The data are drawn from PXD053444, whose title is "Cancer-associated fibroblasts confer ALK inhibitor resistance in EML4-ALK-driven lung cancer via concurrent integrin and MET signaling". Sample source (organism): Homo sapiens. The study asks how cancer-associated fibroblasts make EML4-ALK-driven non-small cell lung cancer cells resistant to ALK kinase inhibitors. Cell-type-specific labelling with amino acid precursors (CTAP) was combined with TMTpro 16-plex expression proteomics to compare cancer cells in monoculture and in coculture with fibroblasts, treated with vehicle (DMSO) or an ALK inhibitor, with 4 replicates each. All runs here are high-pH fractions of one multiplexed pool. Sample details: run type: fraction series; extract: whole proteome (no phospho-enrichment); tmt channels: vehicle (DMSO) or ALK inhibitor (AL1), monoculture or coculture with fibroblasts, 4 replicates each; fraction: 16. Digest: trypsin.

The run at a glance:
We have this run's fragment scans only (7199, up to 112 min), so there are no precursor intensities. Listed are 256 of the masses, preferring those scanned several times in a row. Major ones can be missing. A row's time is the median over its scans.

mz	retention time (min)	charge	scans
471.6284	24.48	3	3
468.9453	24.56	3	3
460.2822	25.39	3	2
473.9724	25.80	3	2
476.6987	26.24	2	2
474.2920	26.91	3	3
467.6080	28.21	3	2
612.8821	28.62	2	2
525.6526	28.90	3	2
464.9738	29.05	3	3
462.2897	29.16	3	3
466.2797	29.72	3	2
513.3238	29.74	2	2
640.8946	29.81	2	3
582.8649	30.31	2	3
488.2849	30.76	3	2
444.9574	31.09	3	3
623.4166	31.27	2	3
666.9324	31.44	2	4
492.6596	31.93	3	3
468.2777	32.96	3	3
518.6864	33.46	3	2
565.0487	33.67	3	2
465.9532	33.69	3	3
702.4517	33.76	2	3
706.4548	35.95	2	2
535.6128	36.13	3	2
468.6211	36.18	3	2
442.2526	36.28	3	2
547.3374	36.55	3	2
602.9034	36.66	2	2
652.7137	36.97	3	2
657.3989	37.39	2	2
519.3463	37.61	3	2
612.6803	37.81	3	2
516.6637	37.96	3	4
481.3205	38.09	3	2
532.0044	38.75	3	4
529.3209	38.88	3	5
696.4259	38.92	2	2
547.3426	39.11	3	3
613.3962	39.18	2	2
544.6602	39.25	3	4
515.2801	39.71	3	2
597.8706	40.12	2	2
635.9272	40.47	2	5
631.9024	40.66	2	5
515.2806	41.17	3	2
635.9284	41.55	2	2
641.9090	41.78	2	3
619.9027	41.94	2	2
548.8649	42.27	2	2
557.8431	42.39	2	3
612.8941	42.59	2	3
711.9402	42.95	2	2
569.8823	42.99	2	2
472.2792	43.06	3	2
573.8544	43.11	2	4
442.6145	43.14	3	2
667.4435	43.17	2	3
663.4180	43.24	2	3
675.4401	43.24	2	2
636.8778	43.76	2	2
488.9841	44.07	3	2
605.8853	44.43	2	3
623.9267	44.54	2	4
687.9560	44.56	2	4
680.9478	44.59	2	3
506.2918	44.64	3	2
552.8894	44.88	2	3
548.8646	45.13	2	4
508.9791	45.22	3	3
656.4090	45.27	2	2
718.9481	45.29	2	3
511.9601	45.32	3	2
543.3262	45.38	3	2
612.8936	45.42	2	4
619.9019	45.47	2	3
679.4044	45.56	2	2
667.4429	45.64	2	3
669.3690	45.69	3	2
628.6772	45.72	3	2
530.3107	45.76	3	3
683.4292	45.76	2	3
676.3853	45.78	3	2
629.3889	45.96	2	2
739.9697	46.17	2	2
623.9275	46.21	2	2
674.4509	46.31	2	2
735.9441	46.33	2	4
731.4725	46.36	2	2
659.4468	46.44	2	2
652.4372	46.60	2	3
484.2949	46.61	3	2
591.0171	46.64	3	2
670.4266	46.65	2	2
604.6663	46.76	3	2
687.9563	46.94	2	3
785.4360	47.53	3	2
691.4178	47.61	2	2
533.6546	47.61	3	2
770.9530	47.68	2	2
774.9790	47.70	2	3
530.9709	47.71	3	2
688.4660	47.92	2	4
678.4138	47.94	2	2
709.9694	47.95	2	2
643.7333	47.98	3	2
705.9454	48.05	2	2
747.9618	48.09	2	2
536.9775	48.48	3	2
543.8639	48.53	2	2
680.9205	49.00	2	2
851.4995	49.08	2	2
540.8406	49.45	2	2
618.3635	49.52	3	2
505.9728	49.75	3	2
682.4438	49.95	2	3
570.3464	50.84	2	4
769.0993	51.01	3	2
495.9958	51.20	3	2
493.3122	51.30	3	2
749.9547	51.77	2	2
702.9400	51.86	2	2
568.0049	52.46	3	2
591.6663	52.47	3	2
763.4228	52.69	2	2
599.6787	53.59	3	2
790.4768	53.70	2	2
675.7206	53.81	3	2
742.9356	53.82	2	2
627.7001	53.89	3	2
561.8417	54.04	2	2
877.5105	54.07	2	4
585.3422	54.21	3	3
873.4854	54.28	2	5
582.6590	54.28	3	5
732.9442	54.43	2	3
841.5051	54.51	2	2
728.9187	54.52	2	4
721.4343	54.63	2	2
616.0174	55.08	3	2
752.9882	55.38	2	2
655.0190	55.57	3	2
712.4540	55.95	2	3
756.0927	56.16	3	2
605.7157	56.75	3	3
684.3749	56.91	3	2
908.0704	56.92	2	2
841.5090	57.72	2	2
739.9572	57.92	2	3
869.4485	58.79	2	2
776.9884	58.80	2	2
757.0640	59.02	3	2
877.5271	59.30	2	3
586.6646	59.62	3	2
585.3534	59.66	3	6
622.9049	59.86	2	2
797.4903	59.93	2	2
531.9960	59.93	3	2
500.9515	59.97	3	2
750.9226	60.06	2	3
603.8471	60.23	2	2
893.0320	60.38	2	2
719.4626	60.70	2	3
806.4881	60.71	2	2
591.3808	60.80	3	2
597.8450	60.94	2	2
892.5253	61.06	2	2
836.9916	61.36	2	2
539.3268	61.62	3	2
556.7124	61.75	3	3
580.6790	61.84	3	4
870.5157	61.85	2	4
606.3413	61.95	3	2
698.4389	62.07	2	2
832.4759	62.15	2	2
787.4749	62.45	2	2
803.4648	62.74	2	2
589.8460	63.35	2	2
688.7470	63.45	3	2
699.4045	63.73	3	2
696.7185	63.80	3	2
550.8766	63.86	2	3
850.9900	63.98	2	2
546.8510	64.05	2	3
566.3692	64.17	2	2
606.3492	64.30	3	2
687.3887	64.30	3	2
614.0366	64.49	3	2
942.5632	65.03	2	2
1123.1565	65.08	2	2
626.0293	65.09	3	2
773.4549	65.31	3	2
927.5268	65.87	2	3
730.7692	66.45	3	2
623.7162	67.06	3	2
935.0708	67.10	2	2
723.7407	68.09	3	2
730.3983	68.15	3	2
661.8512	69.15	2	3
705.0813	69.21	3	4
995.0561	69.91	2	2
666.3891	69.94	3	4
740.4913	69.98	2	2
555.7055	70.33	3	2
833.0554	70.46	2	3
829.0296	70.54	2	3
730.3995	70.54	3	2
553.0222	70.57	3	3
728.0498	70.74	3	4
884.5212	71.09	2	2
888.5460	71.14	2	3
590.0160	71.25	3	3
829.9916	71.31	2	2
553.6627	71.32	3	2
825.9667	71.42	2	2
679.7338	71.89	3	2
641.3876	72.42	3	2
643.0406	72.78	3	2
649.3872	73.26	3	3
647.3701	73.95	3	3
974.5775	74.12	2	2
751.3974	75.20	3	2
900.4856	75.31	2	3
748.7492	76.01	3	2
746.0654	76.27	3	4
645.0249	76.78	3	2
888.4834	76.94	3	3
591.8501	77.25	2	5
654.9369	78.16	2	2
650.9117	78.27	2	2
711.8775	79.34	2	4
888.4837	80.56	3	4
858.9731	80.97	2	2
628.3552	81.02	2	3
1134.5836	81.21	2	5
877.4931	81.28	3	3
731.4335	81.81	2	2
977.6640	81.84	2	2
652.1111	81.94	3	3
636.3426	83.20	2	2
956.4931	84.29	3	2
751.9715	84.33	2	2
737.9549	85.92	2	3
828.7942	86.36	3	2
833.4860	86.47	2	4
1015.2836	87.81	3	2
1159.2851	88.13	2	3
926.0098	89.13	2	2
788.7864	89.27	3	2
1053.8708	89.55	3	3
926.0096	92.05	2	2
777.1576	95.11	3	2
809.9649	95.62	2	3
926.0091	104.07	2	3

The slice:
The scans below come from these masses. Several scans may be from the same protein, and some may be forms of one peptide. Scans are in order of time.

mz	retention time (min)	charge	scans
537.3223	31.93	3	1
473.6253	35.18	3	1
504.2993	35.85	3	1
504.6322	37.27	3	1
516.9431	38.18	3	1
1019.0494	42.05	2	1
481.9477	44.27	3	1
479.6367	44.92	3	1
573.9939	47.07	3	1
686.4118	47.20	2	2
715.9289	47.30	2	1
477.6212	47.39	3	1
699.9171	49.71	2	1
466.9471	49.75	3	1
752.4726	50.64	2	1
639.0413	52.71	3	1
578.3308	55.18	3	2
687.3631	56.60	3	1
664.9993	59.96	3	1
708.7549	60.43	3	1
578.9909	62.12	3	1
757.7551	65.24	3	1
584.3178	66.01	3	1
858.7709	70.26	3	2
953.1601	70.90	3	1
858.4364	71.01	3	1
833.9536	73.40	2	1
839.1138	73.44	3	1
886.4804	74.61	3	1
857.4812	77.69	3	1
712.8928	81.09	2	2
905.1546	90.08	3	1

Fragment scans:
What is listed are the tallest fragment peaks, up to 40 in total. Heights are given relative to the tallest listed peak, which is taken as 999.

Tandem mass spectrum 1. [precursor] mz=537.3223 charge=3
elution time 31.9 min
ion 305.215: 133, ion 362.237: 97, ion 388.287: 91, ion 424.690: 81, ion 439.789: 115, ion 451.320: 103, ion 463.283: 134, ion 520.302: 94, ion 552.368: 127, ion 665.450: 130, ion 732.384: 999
Interpretation: (tmtpro)-GTGPDGRITK(tmtpro)
ID confidence: 99%
Labelled peaks: 305.215 [intact tag]; 362.237 [b1]; 439.789 [y5^2]; 451.320 [y1]; 463.283 [b2]; 520.302 [b3]; 552.368 [y2]; 665.450 [y3]; 732.384 [b5]

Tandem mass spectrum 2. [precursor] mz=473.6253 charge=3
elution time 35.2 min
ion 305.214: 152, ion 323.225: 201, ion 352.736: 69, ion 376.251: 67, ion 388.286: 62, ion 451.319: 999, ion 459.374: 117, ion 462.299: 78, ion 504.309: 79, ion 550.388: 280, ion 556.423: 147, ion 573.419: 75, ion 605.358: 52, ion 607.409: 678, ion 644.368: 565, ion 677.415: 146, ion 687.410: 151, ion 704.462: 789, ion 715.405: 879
Interpretation: (tmtpro)-GQPGAPGVK(tmtpro)
ID confidence: 99%
Labelled peaks: 305.214 [intact tag]; 352.736 [y4^2]; 451.319 [y1]; 462.299 [a2]; 550.388 [y2]; 607.409 [y3]; 644.368 [b4]; 687.410 [a5]; 704.462 [y4]; 715.405 [b5]

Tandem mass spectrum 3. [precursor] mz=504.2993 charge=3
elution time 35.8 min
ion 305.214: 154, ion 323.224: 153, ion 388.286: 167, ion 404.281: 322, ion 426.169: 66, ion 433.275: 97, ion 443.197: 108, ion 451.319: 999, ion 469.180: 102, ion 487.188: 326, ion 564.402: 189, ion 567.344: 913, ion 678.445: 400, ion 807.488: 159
Interpretation: (tmtpro)-VYHENIK(tmtpro)
ID confidence: 99%
Labelled peaks: 305.214 [intact tag]; 404.281 [b1]; 451.319 [y1]; 564.402 [y2]; 567.344 [b2]; 678.445 [y3]; 807.488 [y4]

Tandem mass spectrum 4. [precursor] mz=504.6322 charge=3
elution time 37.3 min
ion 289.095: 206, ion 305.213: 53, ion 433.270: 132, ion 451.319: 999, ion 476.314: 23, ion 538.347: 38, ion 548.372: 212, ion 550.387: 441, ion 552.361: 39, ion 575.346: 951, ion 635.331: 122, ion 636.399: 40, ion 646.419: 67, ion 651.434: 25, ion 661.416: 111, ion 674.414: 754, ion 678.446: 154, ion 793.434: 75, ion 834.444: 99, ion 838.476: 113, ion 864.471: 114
Interpretation: (tmtpro)-QAAVC(cam)QVK(tmtpro)
ID confidence: 99%
Labelled peaks: 289.095 [internal-C(cam)Q]; 305.213 [intact tag]; 433.270 [b1]; 451.319 [y1]; 476.314 [a2]; 550.387 [y2]; 575.346 [b3]; 646.419 [a4]; 661.416 [y3-NH3]; 674.414 [b4]; 678.446 [y3]; 834.444 [b5]; 838.476 [y4]

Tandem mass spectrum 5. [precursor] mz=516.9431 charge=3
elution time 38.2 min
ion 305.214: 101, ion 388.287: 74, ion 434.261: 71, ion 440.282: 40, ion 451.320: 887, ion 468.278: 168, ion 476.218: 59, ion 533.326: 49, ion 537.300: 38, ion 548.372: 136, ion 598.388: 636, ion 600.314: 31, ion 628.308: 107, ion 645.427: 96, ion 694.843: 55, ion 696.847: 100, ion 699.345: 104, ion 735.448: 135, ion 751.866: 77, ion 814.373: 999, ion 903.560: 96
Interpretation: (tmtpro)-YC(cam)ADHFK(tmtpro)
ID confidence: 99%
Labelled peaks: 305.214 [intact tag]; 440.282 [a1]; 451.320 [y1]; 468.278 [b1]; 476.218 [b5^2]; 598.388 [y2]; 600.314 [a2]; 628.308 [b2]; 699.345 [b3]; 735.448 [y3]; 814.373 [b4]

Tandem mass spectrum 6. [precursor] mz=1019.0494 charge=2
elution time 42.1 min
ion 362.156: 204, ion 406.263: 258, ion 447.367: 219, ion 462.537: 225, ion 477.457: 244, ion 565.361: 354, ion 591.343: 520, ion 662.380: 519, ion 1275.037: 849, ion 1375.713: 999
Interpretation: (tmtpro)-TGQAPGYSYTAANK(tmtpro)
ID confidence: 90%
Labelled peaks: 406.263 [b1]; 565.361 [y2]; 591.343 [b3]; 662.380 [b4]; 1375.713 [y10]

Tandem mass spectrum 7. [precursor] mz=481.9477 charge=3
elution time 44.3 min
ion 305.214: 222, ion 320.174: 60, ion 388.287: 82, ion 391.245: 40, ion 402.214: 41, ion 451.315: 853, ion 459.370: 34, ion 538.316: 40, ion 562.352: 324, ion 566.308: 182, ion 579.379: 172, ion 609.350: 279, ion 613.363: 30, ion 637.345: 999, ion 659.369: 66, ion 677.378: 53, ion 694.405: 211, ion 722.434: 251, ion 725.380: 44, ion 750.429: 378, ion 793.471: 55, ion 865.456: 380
Interpretation: YRVFALDQK(tmtpro)
ID confidence: 99%
Labelled peaks: 305.214 [intact tag]; 320.174 [b2]; 391.245 [a3]; 402.214 [b3-NH3]; 451.315 [y1]; 538.316 [a4]; 562.352 [y2-NH3]; 566.308 [b4]; 579.379 [y2]; 609.350 [a5]; 637.345 [b5]; 677.378 [y3-NH3]; 694.405 [y3]; 722.434 [a6]; 750.429 [b6]; 865.456 [b7]

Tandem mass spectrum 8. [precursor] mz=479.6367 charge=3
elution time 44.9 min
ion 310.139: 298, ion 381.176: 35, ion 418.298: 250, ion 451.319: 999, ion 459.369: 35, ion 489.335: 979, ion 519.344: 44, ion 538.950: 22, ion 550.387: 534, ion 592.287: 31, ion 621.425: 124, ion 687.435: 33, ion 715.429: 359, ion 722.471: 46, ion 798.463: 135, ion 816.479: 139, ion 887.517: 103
Interpretation: (tmtpro)-IAPETAVK(tmtpro)
ID confidence: 99%
Labelled peaks: 418.298 [b1]; 451.319 [y1]; 489.335 [b2]; 550.387 [y2]; 621.425 [y3]; 687.435 [a4]; 715.429 [b4]; 722.471 [y4]; 798.463 [b5-H2O]; 816.479 [b5]; 887.517 [b6]

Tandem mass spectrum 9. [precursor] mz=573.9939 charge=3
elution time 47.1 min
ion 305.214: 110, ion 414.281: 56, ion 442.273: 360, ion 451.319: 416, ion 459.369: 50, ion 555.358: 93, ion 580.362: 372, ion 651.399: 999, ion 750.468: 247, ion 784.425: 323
Interpretation: (tmtpro)-HINDWVAEK(tmtpro)
ID confidence: 99%
Labelled peaks: 305.214 [intact tag]; 414.281 [a1]; 442.273 [b1]; 451.319 [y1]; 555.358 [b2]; 580.362 [y2]; 651.399 [y3]; 750.468 [y4]; 784.425 [b4]

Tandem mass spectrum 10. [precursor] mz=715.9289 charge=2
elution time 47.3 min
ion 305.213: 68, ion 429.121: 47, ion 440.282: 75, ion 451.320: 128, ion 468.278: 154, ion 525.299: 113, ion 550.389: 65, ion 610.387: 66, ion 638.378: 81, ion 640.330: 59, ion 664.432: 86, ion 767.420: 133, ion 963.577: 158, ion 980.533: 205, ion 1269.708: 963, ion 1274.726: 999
Interpretation: (tmtpro)-YGIENVK(tmtpro)
ID confidence: 99%
Labelled peaks: 305.213 [intact tag]; 440.282 [a1]; 451.320 [y1]; 468.278 [b1]; 525.299 [b2]; 550.389 [y2]; 610.387 [a3]; 638.378 [b3]; 664.432 [y3]; 767.420 [b4]; 963.577 [y6]; 980.533 [b6]

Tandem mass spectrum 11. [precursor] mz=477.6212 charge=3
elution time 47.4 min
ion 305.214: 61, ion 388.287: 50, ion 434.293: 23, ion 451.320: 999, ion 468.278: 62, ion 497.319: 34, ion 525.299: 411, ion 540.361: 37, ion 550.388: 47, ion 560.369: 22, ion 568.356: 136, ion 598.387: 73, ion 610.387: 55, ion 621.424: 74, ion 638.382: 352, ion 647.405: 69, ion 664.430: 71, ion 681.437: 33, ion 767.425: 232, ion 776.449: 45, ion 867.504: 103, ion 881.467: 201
Same neutral mass as scan 10, in a different charge state and at about the same time. Recurring here: that scan's b1, b2, b3, b4, y1, y2 and y3.
Interpretation: (tmtpro)-YGIENVK(tmtpro)
ID confidence: 99%
Labelled peaks: 305.214 [intact tag]; 434.293 [y1-NH3]; 451.320 [y1]; 468.278 [b1]; 525.299 [b2]; 550.388 [y2]; 610.387 [a3]; 638.382 [b3]; 647.405 [y3-NH3]; 664.430 [y3]; 767.425 [b4]; 776.449 [y4-NH3]; 881.467 [b5]

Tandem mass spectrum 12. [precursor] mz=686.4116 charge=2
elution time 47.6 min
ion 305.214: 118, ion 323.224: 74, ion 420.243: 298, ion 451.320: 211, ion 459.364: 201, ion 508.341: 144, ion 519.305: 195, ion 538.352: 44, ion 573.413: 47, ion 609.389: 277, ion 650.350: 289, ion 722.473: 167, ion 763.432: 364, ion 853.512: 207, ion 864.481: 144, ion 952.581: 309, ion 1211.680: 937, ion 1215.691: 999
Interpretation: (tmtpro)-DVMITGK(tmtpro)
ID confidence: 99%
Labelled peaks: 305.214 [intact tag]; 420.243 [b1]; 451.320 [y1]; 508.341 [y2]; 519.305 [b2]; 609.389 [y3]; 650.350 [b3]; 722.473 [y4]; 763.432 [b4]; 853.512 [y5]; 864.481 [b5]; 952.581 [y6]

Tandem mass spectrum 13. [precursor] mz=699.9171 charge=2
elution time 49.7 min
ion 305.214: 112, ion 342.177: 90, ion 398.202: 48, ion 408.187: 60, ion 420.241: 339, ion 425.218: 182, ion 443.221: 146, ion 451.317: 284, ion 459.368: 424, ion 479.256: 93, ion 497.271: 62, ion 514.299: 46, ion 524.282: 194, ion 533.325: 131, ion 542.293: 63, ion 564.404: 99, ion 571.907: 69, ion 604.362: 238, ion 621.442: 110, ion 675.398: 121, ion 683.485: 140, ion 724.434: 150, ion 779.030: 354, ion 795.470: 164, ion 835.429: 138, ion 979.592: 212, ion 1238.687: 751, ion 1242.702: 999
Interpretation: (tmtpro)-DLAAC(cam)IK(tmtpro)
ID confidence: 99%
Labelled peaks: 305.214 [intact tag]; 420.241 [b1]; 451.317 [y1]; 533.325 [b2]; 564.404 [y2]; 604.362 [b3]; 675.398 [b4]; 724.434 [y3]; 795.470 [y4]; 835.429 [b5]; 979.592 [y6]

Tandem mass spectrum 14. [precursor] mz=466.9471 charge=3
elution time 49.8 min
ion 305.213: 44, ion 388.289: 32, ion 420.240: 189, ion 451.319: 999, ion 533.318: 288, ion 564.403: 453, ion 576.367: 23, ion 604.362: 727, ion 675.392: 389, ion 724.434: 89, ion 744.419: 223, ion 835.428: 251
Same neutral mass as scan 13, in a different charge state and at about the same time. Shared peaks include scan 13's b1, b2, b3, b4, b5, y1, y2 and y3.
Interpretation: (tmtpro)-DLAAC(cam)IK(tmtpro)
ID confidence: 99%
Labelled peaks: 305.213 [intact tag]; 420.240 [b1]; 451.319 [y1]; 533.318 [b2]; 564.403 [y2]; 576.367 [a3]; 604.362 [b3]; 675.392 [b4]; 724.434 [y3]; 835.428 [b5]

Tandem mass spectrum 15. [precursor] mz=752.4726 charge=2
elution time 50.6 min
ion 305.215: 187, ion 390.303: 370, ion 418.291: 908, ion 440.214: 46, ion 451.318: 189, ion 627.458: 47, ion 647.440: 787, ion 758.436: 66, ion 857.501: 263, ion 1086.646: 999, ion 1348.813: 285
Interpretation: (tmtpro)-IPENVPVK(tmtpro)
ID confidence: 99%
Labelled peaks: 305.215 [intact tag]; 390.303 [a1]; 440.214 [internal-PENV]; 451.318 [y1]; 647.440 [y3]; 758.436 [b4]; 857.501 [b5]; 1086.646 [y7]

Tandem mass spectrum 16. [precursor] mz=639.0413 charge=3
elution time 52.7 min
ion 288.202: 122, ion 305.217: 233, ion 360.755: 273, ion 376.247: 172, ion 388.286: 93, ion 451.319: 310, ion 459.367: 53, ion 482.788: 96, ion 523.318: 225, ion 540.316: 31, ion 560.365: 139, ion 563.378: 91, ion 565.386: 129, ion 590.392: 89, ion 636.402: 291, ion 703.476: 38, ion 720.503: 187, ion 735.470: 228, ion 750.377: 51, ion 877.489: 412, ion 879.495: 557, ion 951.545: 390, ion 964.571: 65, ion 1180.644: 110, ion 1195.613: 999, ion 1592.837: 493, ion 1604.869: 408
Interpretation: (tmtpro)-AFIVTDEDIRK(tmtpro)
ID confidence: 99%
Labelled peaks: 360.755 [y3^2]; 376.247 [b1]; 451.319 [y1]; 482.788 [y5^2]; 523.318 [b2]; 590.392 [y2-NH3]; 636.402 [b3]; 703.476 [y3-NH3]; 720.503 [y3]; 735.470 [b4]; 951.545 [b6]; 964.571 [y5]; 1180.644 [y7]; 1195.613 [b8]

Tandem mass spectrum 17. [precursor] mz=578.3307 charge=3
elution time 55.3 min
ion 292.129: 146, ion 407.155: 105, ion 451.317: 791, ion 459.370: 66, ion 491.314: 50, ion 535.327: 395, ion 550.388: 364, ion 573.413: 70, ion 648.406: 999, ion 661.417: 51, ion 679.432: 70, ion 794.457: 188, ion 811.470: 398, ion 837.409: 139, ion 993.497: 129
Interpretation: (tmtpro)-VMIYQDEVK(tmtpro)
ID confidence: 99%
Labelled peaks: 292.129 [internal-YQ]; 407.155 [internal-YQD]; 451.317 [y1]; 535.327 [b2]; 550.388 [y2]; 648.406 [b3]; 661.417 [y3-H2O]; 679.432 [y3]; 794.457 [y4]; 811.470 [b4]

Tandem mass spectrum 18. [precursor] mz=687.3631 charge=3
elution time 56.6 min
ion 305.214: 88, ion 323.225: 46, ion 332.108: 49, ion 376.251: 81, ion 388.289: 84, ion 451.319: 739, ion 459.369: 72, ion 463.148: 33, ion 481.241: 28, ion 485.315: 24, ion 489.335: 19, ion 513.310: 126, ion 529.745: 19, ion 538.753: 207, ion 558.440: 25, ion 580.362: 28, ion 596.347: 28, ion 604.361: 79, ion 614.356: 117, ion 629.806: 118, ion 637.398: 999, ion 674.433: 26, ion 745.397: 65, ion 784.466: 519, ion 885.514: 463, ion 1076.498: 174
Interpretation: (tmtpro)-AHTMTDDVTFWK(tmtpro)
ID confidence: 99%
Labelled peaks: 305.214 [intact tag]; 332.108 [internal-TDD]; 376.251 [b1]; 451.319 [y1]; 463.148 [internal-MTDD]; 481.241 [b6^2]; 485.315 [a2]; 513.310 [b2]; 529.745 [b7-H2O^2]; 538.753 [b7^2]; 596.347 [b3-H2O]; 614.356 [b3]; 629.806 [b9-H2O^2]; 637.398 [y2]; 745.397 [b4]; 784.466 [y3]; 885.514 [y4]; 1076.498 [b7]

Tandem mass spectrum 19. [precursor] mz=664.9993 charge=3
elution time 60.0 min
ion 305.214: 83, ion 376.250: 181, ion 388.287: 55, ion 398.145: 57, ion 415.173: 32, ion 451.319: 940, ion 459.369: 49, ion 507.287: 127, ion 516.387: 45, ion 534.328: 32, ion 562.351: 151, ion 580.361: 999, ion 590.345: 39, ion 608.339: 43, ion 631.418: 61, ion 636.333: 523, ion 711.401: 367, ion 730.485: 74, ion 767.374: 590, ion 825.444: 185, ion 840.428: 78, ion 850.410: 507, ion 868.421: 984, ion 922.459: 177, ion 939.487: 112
Interpretation: (tmtpro)-AMEMTWNNMEK(tmtpro)
ID confidence: 99%
Labelled peaks: 305.214 [intact tag]; 376.250 [b1]; 415.173 [internal-WNN]; 451.319 [y1]; 507.287 [b2]; 562.351 [y2-H2O]; 580.361 [y2]; 608.339 [a3]; 636.333 [b3]; 711.401 [y3]; 767.374 [b4]; 825.444 [y4]; 840.428 [a5]; 850.410 [b5-H2O]; 868.421 [b5]; 922.459 [y5-NH3]; 939.487 [y5]

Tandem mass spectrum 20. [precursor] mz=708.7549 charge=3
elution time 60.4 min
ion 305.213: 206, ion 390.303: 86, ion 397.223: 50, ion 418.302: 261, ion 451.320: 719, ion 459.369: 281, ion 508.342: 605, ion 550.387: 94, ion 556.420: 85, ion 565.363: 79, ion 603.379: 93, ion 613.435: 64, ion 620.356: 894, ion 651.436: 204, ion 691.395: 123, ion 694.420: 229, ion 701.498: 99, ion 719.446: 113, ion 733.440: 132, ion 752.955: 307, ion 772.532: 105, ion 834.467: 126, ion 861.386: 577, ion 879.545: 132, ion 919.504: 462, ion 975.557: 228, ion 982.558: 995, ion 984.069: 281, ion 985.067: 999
Interpretation: (tmtpro)-LSDIGEGIREVTVK(tmtpro)
ID confidence: 99%
Labelled peaks: 305.213 [intact tag]; 390.303 [a1]; 418.302 [b1]; 451.320 [y1]; 550.387 [y2]; 603.379 [y8^2]; 620.356 [b3]; 651.436 [y3]; 733.440 [b4]; 752.955 [y11^2]; 879.545 [y5]; 919.504 [b6]

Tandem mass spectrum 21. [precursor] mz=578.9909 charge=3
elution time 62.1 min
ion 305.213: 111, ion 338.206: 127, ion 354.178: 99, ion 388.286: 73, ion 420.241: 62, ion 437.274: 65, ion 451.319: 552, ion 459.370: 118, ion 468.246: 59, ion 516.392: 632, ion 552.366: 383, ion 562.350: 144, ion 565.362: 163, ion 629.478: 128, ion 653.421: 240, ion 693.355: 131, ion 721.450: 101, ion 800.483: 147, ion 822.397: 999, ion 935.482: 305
Interpretation: (tmtpro)-DC(cam)IELFTTK(tmtpro)
ID confidence: 99%
Labelled peaks: 305.213 [intact tag]; 420.241 [b1]; 451.319 [y1]; 552.366 [y2]; 653.421 [y3]; 693.355 [b3]; 800.483 [y4]; 822.397 [b4]; 935.482 [b5]

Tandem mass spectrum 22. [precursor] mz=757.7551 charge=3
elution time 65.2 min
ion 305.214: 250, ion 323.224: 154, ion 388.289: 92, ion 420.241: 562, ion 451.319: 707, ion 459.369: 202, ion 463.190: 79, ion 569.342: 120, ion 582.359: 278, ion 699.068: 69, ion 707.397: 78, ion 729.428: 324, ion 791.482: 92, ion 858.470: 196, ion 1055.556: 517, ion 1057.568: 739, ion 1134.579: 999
Interpretation: (tmtpro)-DGK(tmtpro)LDFEEFMK(tmtpro)
ID confidence: 99%
Labelled peaks: 305.214 [intact tag]; 420.241 [b1]; 451.319 [y1]; 569.342 [b5^2]; 582.359 [y2]; 707.397 [b7^2]; 729.428 [y3]; 858.470 [y4]; 1134.579 [y6]

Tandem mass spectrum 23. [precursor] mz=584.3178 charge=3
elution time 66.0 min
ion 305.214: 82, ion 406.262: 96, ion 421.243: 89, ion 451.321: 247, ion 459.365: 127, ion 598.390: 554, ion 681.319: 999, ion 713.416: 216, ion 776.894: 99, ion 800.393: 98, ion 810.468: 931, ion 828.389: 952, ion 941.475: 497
Interpretation: (tmtpro)-TC(cam)DFLPDFK(tmtpro)
ID confidence: 99%
Labelled peaks: 305.214 [intact tag]; 406.262 [b1]; 451.321 [y1]; 598.390 [y2]; 681.319 [b3]; 713.416 [y3]; 800.393 [a4]; 810.468 [y4]; 828.389 [b4]; 941.475 [b5]

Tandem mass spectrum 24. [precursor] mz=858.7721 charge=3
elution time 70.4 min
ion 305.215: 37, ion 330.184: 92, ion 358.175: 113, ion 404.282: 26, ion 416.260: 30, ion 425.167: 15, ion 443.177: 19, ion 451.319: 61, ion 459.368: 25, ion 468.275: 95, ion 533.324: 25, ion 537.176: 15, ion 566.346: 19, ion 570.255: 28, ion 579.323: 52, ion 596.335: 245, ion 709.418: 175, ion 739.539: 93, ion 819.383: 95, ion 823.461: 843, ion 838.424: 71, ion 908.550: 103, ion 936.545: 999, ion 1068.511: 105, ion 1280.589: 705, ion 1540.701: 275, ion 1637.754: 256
Interpretation: (tmtpro)-YQLNLPPYPDTEC(cam)VYRLQ selected as M+1
ID confidence: 99%
Labelled peaks: 305.215 [intact tag]; 358.175 [internal-PPY]; 416.260 [y3]; 443.177 [internal-PDTE]; 468.275 [b1]; 570.255 [internal-PPYPD]; 579.323 [y4]; 596.335 [b2]; 709.418 [b3]; 819.383 [y13^2]; 823.461 [b4]; 838.424 [y6]; 908.550 [a5]; 936.545 [b5]; 1068.511 [y8]; 1280.589 [y10]; 1540.701 [y12]; 1637.754 [y13]

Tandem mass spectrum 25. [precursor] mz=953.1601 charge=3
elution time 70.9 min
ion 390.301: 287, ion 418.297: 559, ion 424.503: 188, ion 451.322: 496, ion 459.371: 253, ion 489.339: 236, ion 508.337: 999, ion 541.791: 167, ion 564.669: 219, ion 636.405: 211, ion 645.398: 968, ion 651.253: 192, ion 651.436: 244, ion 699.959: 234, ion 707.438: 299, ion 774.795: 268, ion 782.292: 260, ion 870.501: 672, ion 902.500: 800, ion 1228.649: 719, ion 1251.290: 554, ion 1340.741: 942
Interpretation: (tmtpro)-LAFAYLEDLHSEFDEQHGK(tmtpro)
ID confidence: 99%
Labelled peaks: 390.301 [a1]; 418.297 [b1]; 451.322 [y1]; 489.339 [b2]; 508.337 [y2]; 636.405 [b3]; 645.398 [y3]; 707.438 [b4]; 870.501 [b5]; 902.500 [y5]; 1340.741 [b9]

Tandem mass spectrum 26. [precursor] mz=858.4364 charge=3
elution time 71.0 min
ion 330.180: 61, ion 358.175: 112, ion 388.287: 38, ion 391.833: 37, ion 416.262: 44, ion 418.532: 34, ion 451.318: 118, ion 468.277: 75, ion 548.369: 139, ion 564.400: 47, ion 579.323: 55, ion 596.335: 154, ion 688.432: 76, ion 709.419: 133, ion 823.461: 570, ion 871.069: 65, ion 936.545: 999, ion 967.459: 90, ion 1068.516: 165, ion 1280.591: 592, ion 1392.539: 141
Interpretation: (tmtpro)-YQLNLPPYPDTEC(cam)VYRLQ
ID confidence: 99%
Labelled peaks: 358.175 [internal-PPY]; 416.262 [y3]; 468.277 [b1]; 579.323 [y4]; 596.335 [b2]; 709.419 [b3]; 823.461 [b4]; 936.545 [b5]; 967.459 [y7]; 1068.516 [y8]; 1280.591 [y10]

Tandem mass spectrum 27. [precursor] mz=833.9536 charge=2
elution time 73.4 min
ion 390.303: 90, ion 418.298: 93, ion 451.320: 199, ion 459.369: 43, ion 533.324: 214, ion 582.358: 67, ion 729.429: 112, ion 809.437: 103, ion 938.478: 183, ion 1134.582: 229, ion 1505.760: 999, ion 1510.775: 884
Relative to scan 22, this peptide measures about 604.35 Da lighter. Recurring here: scan 22's y1, y2, y3 and y6.
Interpretation: (tmtpro)-LDFEEFMK(tmtpro)
ID confidence: 99%
Labelled peaks: 390.303 [a1]; 418.298 [b1]; 451.320 [y1]; 533.324 [b2]; 582.358 [y2]; 729.429 [y3]; 809.437 [b4]; 938.478 [b5]; 1134.582 [y6]

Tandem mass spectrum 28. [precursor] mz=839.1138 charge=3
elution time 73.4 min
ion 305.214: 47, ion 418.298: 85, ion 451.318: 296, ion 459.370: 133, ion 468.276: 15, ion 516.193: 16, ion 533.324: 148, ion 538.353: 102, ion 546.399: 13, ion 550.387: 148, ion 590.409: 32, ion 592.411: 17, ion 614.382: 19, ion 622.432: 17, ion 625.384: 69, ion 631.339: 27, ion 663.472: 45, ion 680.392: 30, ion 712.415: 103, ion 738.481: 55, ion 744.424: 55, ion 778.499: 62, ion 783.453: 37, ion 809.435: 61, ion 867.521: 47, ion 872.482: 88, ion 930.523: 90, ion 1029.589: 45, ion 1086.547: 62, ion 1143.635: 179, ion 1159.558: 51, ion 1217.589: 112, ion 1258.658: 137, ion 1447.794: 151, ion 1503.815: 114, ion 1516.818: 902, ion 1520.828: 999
Interpretation: (tmtpro)-YYLQDGDLDVVFASSSK(tmtpro)
ID confidence: 99%
Labelled peaks: 305.214 [intact tag]; 451.318 [y1]; 468.276 [b1]; 538.353 [y2]; 625.384 [y3]; 631.339 [b2]; 712.415 [y4]; 744.424 [b3]; 783.453 [y5]; 872.482 [b4]; 930.523 [y6]; 1029.589 [y7]; 1159.558 [b7]

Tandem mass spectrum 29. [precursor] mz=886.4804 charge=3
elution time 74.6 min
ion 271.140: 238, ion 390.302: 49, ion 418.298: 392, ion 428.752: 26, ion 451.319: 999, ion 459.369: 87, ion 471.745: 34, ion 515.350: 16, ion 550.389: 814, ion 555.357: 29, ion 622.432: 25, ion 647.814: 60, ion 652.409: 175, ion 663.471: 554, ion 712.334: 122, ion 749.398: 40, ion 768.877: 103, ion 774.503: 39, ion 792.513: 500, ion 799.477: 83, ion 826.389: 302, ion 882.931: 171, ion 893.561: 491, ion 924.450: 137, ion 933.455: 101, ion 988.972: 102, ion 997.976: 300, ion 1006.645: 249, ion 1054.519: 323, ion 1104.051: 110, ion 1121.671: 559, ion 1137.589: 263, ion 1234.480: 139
Interpretation: (tmtpro)-IPHFGYC(cam)DEIDLTELVK(tmtpro)
ID confidence: 99%
Labelled peaks: 390.302 [a1]; 418.298 [b1]; 428.752 [b5^2]; 451.319 [y1]; 515.350 [b2]; 550.389 [y2]; 647.814 [b8^2]; 652.409 [b3]; 663.471 [y3]; 712.334 [b9^2]; 768.877 [b10^2]; 774.503 [y4-H2O]; 792.513 [y4]; 799.477 [b4]; 826.389 [b11^2]; 882.931 [b12^2]; 893.561 [y5]; 924.450 [b13-H2O^2]; 933.455 [b13^2]; 988.972 [b14-H2O^2]; 997.976 [b14^2]; 1006.645 [y6]; 1054.519 [b15^2]; 1104.051 [b16^2]; 1121.671 [y7]

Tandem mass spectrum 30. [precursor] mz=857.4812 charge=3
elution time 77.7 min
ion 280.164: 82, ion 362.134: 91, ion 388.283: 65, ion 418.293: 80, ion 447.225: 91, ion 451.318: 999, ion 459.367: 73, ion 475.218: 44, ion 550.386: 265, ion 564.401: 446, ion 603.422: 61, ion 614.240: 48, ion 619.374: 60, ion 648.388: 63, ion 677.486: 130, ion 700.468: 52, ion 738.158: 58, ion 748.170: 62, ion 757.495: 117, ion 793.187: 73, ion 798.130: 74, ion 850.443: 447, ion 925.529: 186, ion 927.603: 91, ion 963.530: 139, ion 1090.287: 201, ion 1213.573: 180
Interpretation: unknown

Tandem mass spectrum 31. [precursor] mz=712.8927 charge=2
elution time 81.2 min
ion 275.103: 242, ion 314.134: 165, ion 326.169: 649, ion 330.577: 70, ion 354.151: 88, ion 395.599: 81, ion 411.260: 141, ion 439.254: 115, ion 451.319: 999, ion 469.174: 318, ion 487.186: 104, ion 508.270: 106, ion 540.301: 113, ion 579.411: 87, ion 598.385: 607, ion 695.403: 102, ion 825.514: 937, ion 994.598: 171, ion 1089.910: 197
Interpretation: (ac)-MTPDLLNFK(tmtpro)
ID confidence: 99%
Labelled peaks: 275.103 [b2]; 314.134 [internal-TPD]; 326.169 [internal-PDL]; 354.151 [b3-H2O]; 439.254 [internal-PDLL]; 451.319 [y1]; 469.174 [b4-H2O]; 487.186 [b4]; 598.385 [y2]; 695.403 [y3-NH3]; 825.514 [y4]

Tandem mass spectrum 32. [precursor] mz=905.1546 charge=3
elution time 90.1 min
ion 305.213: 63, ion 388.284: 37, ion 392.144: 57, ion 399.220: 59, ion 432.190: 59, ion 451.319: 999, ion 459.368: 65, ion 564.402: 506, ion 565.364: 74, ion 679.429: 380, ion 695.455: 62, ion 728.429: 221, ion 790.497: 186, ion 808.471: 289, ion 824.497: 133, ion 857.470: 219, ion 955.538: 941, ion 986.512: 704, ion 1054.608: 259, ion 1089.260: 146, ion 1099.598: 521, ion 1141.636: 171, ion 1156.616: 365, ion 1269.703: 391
Interpretation: (tmtpro)-FLYEELGLDSTSVFEDLK(tmtpro)
ID confidence: 99%
Labelled peaks: 305.213 [intact tag]; 392.144 [internal-FED]; 399.220 [internal-LGLD]; 451.319 [y1]; 564.402 [y2]; 565.364 [b2]; 679.429 [y3]; 728.429 [b3]; 808.471 [y4]; 857.470 [b4]; 955.538 [y5]; 986.512 [b5]; 1054.608 [y6]; 1099.598 [b6]; 1141.636 [y7]; 1156.616 [b7]; 1269.703 [b8]

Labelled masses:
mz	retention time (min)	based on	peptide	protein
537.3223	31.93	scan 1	(tmtpro)-GTGPDGRITK(tmtpro)	DLAT
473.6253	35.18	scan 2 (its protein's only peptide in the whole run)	(tmtpro)-GQPGAPGVK(tmtpro)	COL1A2 (rests on one peptide)
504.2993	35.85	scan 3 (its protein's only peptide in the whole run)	(tmtpro)-VYHENIK(tmtpro)	NCOR1 (rests on one peptide)
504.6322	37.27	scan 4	(tmtpro)-QAAVC(cam)QVK(tmtpro)	IGF2R
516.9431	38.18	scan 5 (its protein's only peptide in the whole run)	(tmtpro)-YC(cam)ADHFK(tmtpro)	NOTCH2 (rests on one peptide)
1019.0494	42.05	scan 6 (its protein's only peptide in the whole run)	(tmtpro)-TGQAPGYSYTAANK(tmtpro)	CYCS (rests on one peptide)
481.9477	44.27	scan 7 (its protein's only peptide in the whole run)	YRVFALDQK(tmtpro)	C4A (or a close relative) (rests on one peptide)
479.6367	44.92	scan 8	(tmtpro)-IAPETAVK(tmtpro)	SLC25A24
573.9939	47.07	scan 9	(tmtpro)-HINDWVAEK(tmtpro)	SERPINB8
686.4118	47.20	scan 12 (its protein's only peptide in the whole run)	(tmtpro)-DVMITGK(tmtpro)	PLXNB2 (rests on one peptide)
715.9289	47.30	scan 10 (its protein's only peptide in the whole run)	(tmtpro)-YGIENVK(tmtpro)	GSR (rests on one peptide)
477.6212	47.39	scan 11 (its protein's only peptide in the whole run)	(tmtpro)-YGIENVK(tmtpro)	GSR (rests on one peptide)
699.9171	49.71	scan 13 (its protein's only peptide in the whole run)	(tmtpro)-DLAAC(cam)IK(tmtpro)	IDH1 (rests on one peptide)
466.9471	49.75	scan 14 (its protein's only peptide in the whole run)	(tmtpro)-DLAAC(cam)IK(tmtpro)	IDH1 (rests on one peptide)
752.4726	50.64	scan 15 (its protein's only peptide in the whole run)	(tmtpro)-IPENVPVK(tmtpro)	CHMP6 (rests on one peptide)
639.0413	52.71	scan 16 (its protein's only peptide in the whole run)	(tmtpro)-AFIVTDEDIRK(tmtpro)	MBD2 (rests on one peptide)
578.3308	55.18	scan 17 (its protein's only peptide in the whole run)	(tmtpro)-VMIYQDEVK(tmtpro)	CAVIN1 (rests on one peptide)
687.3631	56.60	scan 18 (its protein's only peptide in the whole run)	(tmtpro)-AHTMTDDVTFWK(tmtpro)	CLTC (rests on one peptide)
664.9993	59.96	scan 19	(tmtpro)-AMEMTWNNMEK(tmtpro)	UBTF
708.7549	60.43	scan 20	(tmtpro)-LSDIGEGIREVTVK(tmtpro)	DBT
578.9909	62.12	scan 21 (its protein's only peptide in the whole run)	(tmtpro)-DC(cam)IELFTTK(tmtpro)	USP15 (rests on one peptide)
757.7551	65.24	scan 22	(tmtpro)-DGK(tmtpro)LDFEEFMK(tmtpro)	SLC25A24
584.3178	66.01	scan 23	(tmtpro)-TC(cam)DFLPDFK(tmtpro)	SERPINB8
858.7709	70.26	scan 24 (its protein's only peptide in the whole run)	(tmtpro)-YQLNLPPYPDTEC(cam)VYRLQ selected as M+1	NAXE (rests on one peptide)
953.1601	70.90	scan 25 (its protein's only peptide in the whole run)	(tmtpro)-LAFAYLEDLHSEFDEQHGK(tmtpro)	SEC22B (rests on one peptide)
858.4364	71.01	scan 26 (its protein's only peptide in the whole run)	(tmtpro)-YQLNLPPYPDTEC(cam)VYRLQ	NAXE (rests on one peptide)
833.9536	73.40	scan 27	(tmtpro)-LDFEEFMK(tmtpro)	SLC25A24
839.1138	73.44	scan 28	(tmtpro)-YYLQDGDLDVVFASSSK(tmtpro)	IGF2R
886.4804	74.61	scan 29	(tmtpro)-IPHFGYC(cam)DEIDLTELVK(tmtpro)	DBT
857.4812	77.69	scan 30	no label	-
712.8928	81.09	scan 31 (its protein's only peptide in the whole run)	(ac)-MTPDLLNFK(tmtpro)	TRIOBP (or a close relative) (rests on one peptide)
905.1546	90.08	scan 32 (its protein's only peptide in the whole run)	(tmtpro)-FLYEELGLDSTSVFEDLK(tmtpro)	PREPL (rests on one peptide)

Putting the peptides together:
- Scans 4 and 28: 2 peptides of Cation-independent mannose-6-phosphate receptor (IGF2R, P11717). These scans cover residues 378-385 and 2215-2231 of its 2491 residues.
- Scans 8, 22 and 27: 3 peptides of Mitochondrial adenyl nucleotide antiporter SLC25A24 (SLC25A24, Q6NUK1). These scans cover residues 72-82 and 261-268 of its 477 residues.
- Scans 9 and 23: 2 peptides of Serpin B8 (SERPINB8, P50452). These scans cover residues 97-105 and 131-139 of its 374 residues.
- Scans 20 and 29: 2 peptides of Lipoamide acyltransferase component of branched-chain alpha-keto acid dehydrogenase complex, mitochondrial (DBT, P11182). These scans cover residues 69-82 and 273-289 of its 482 residues.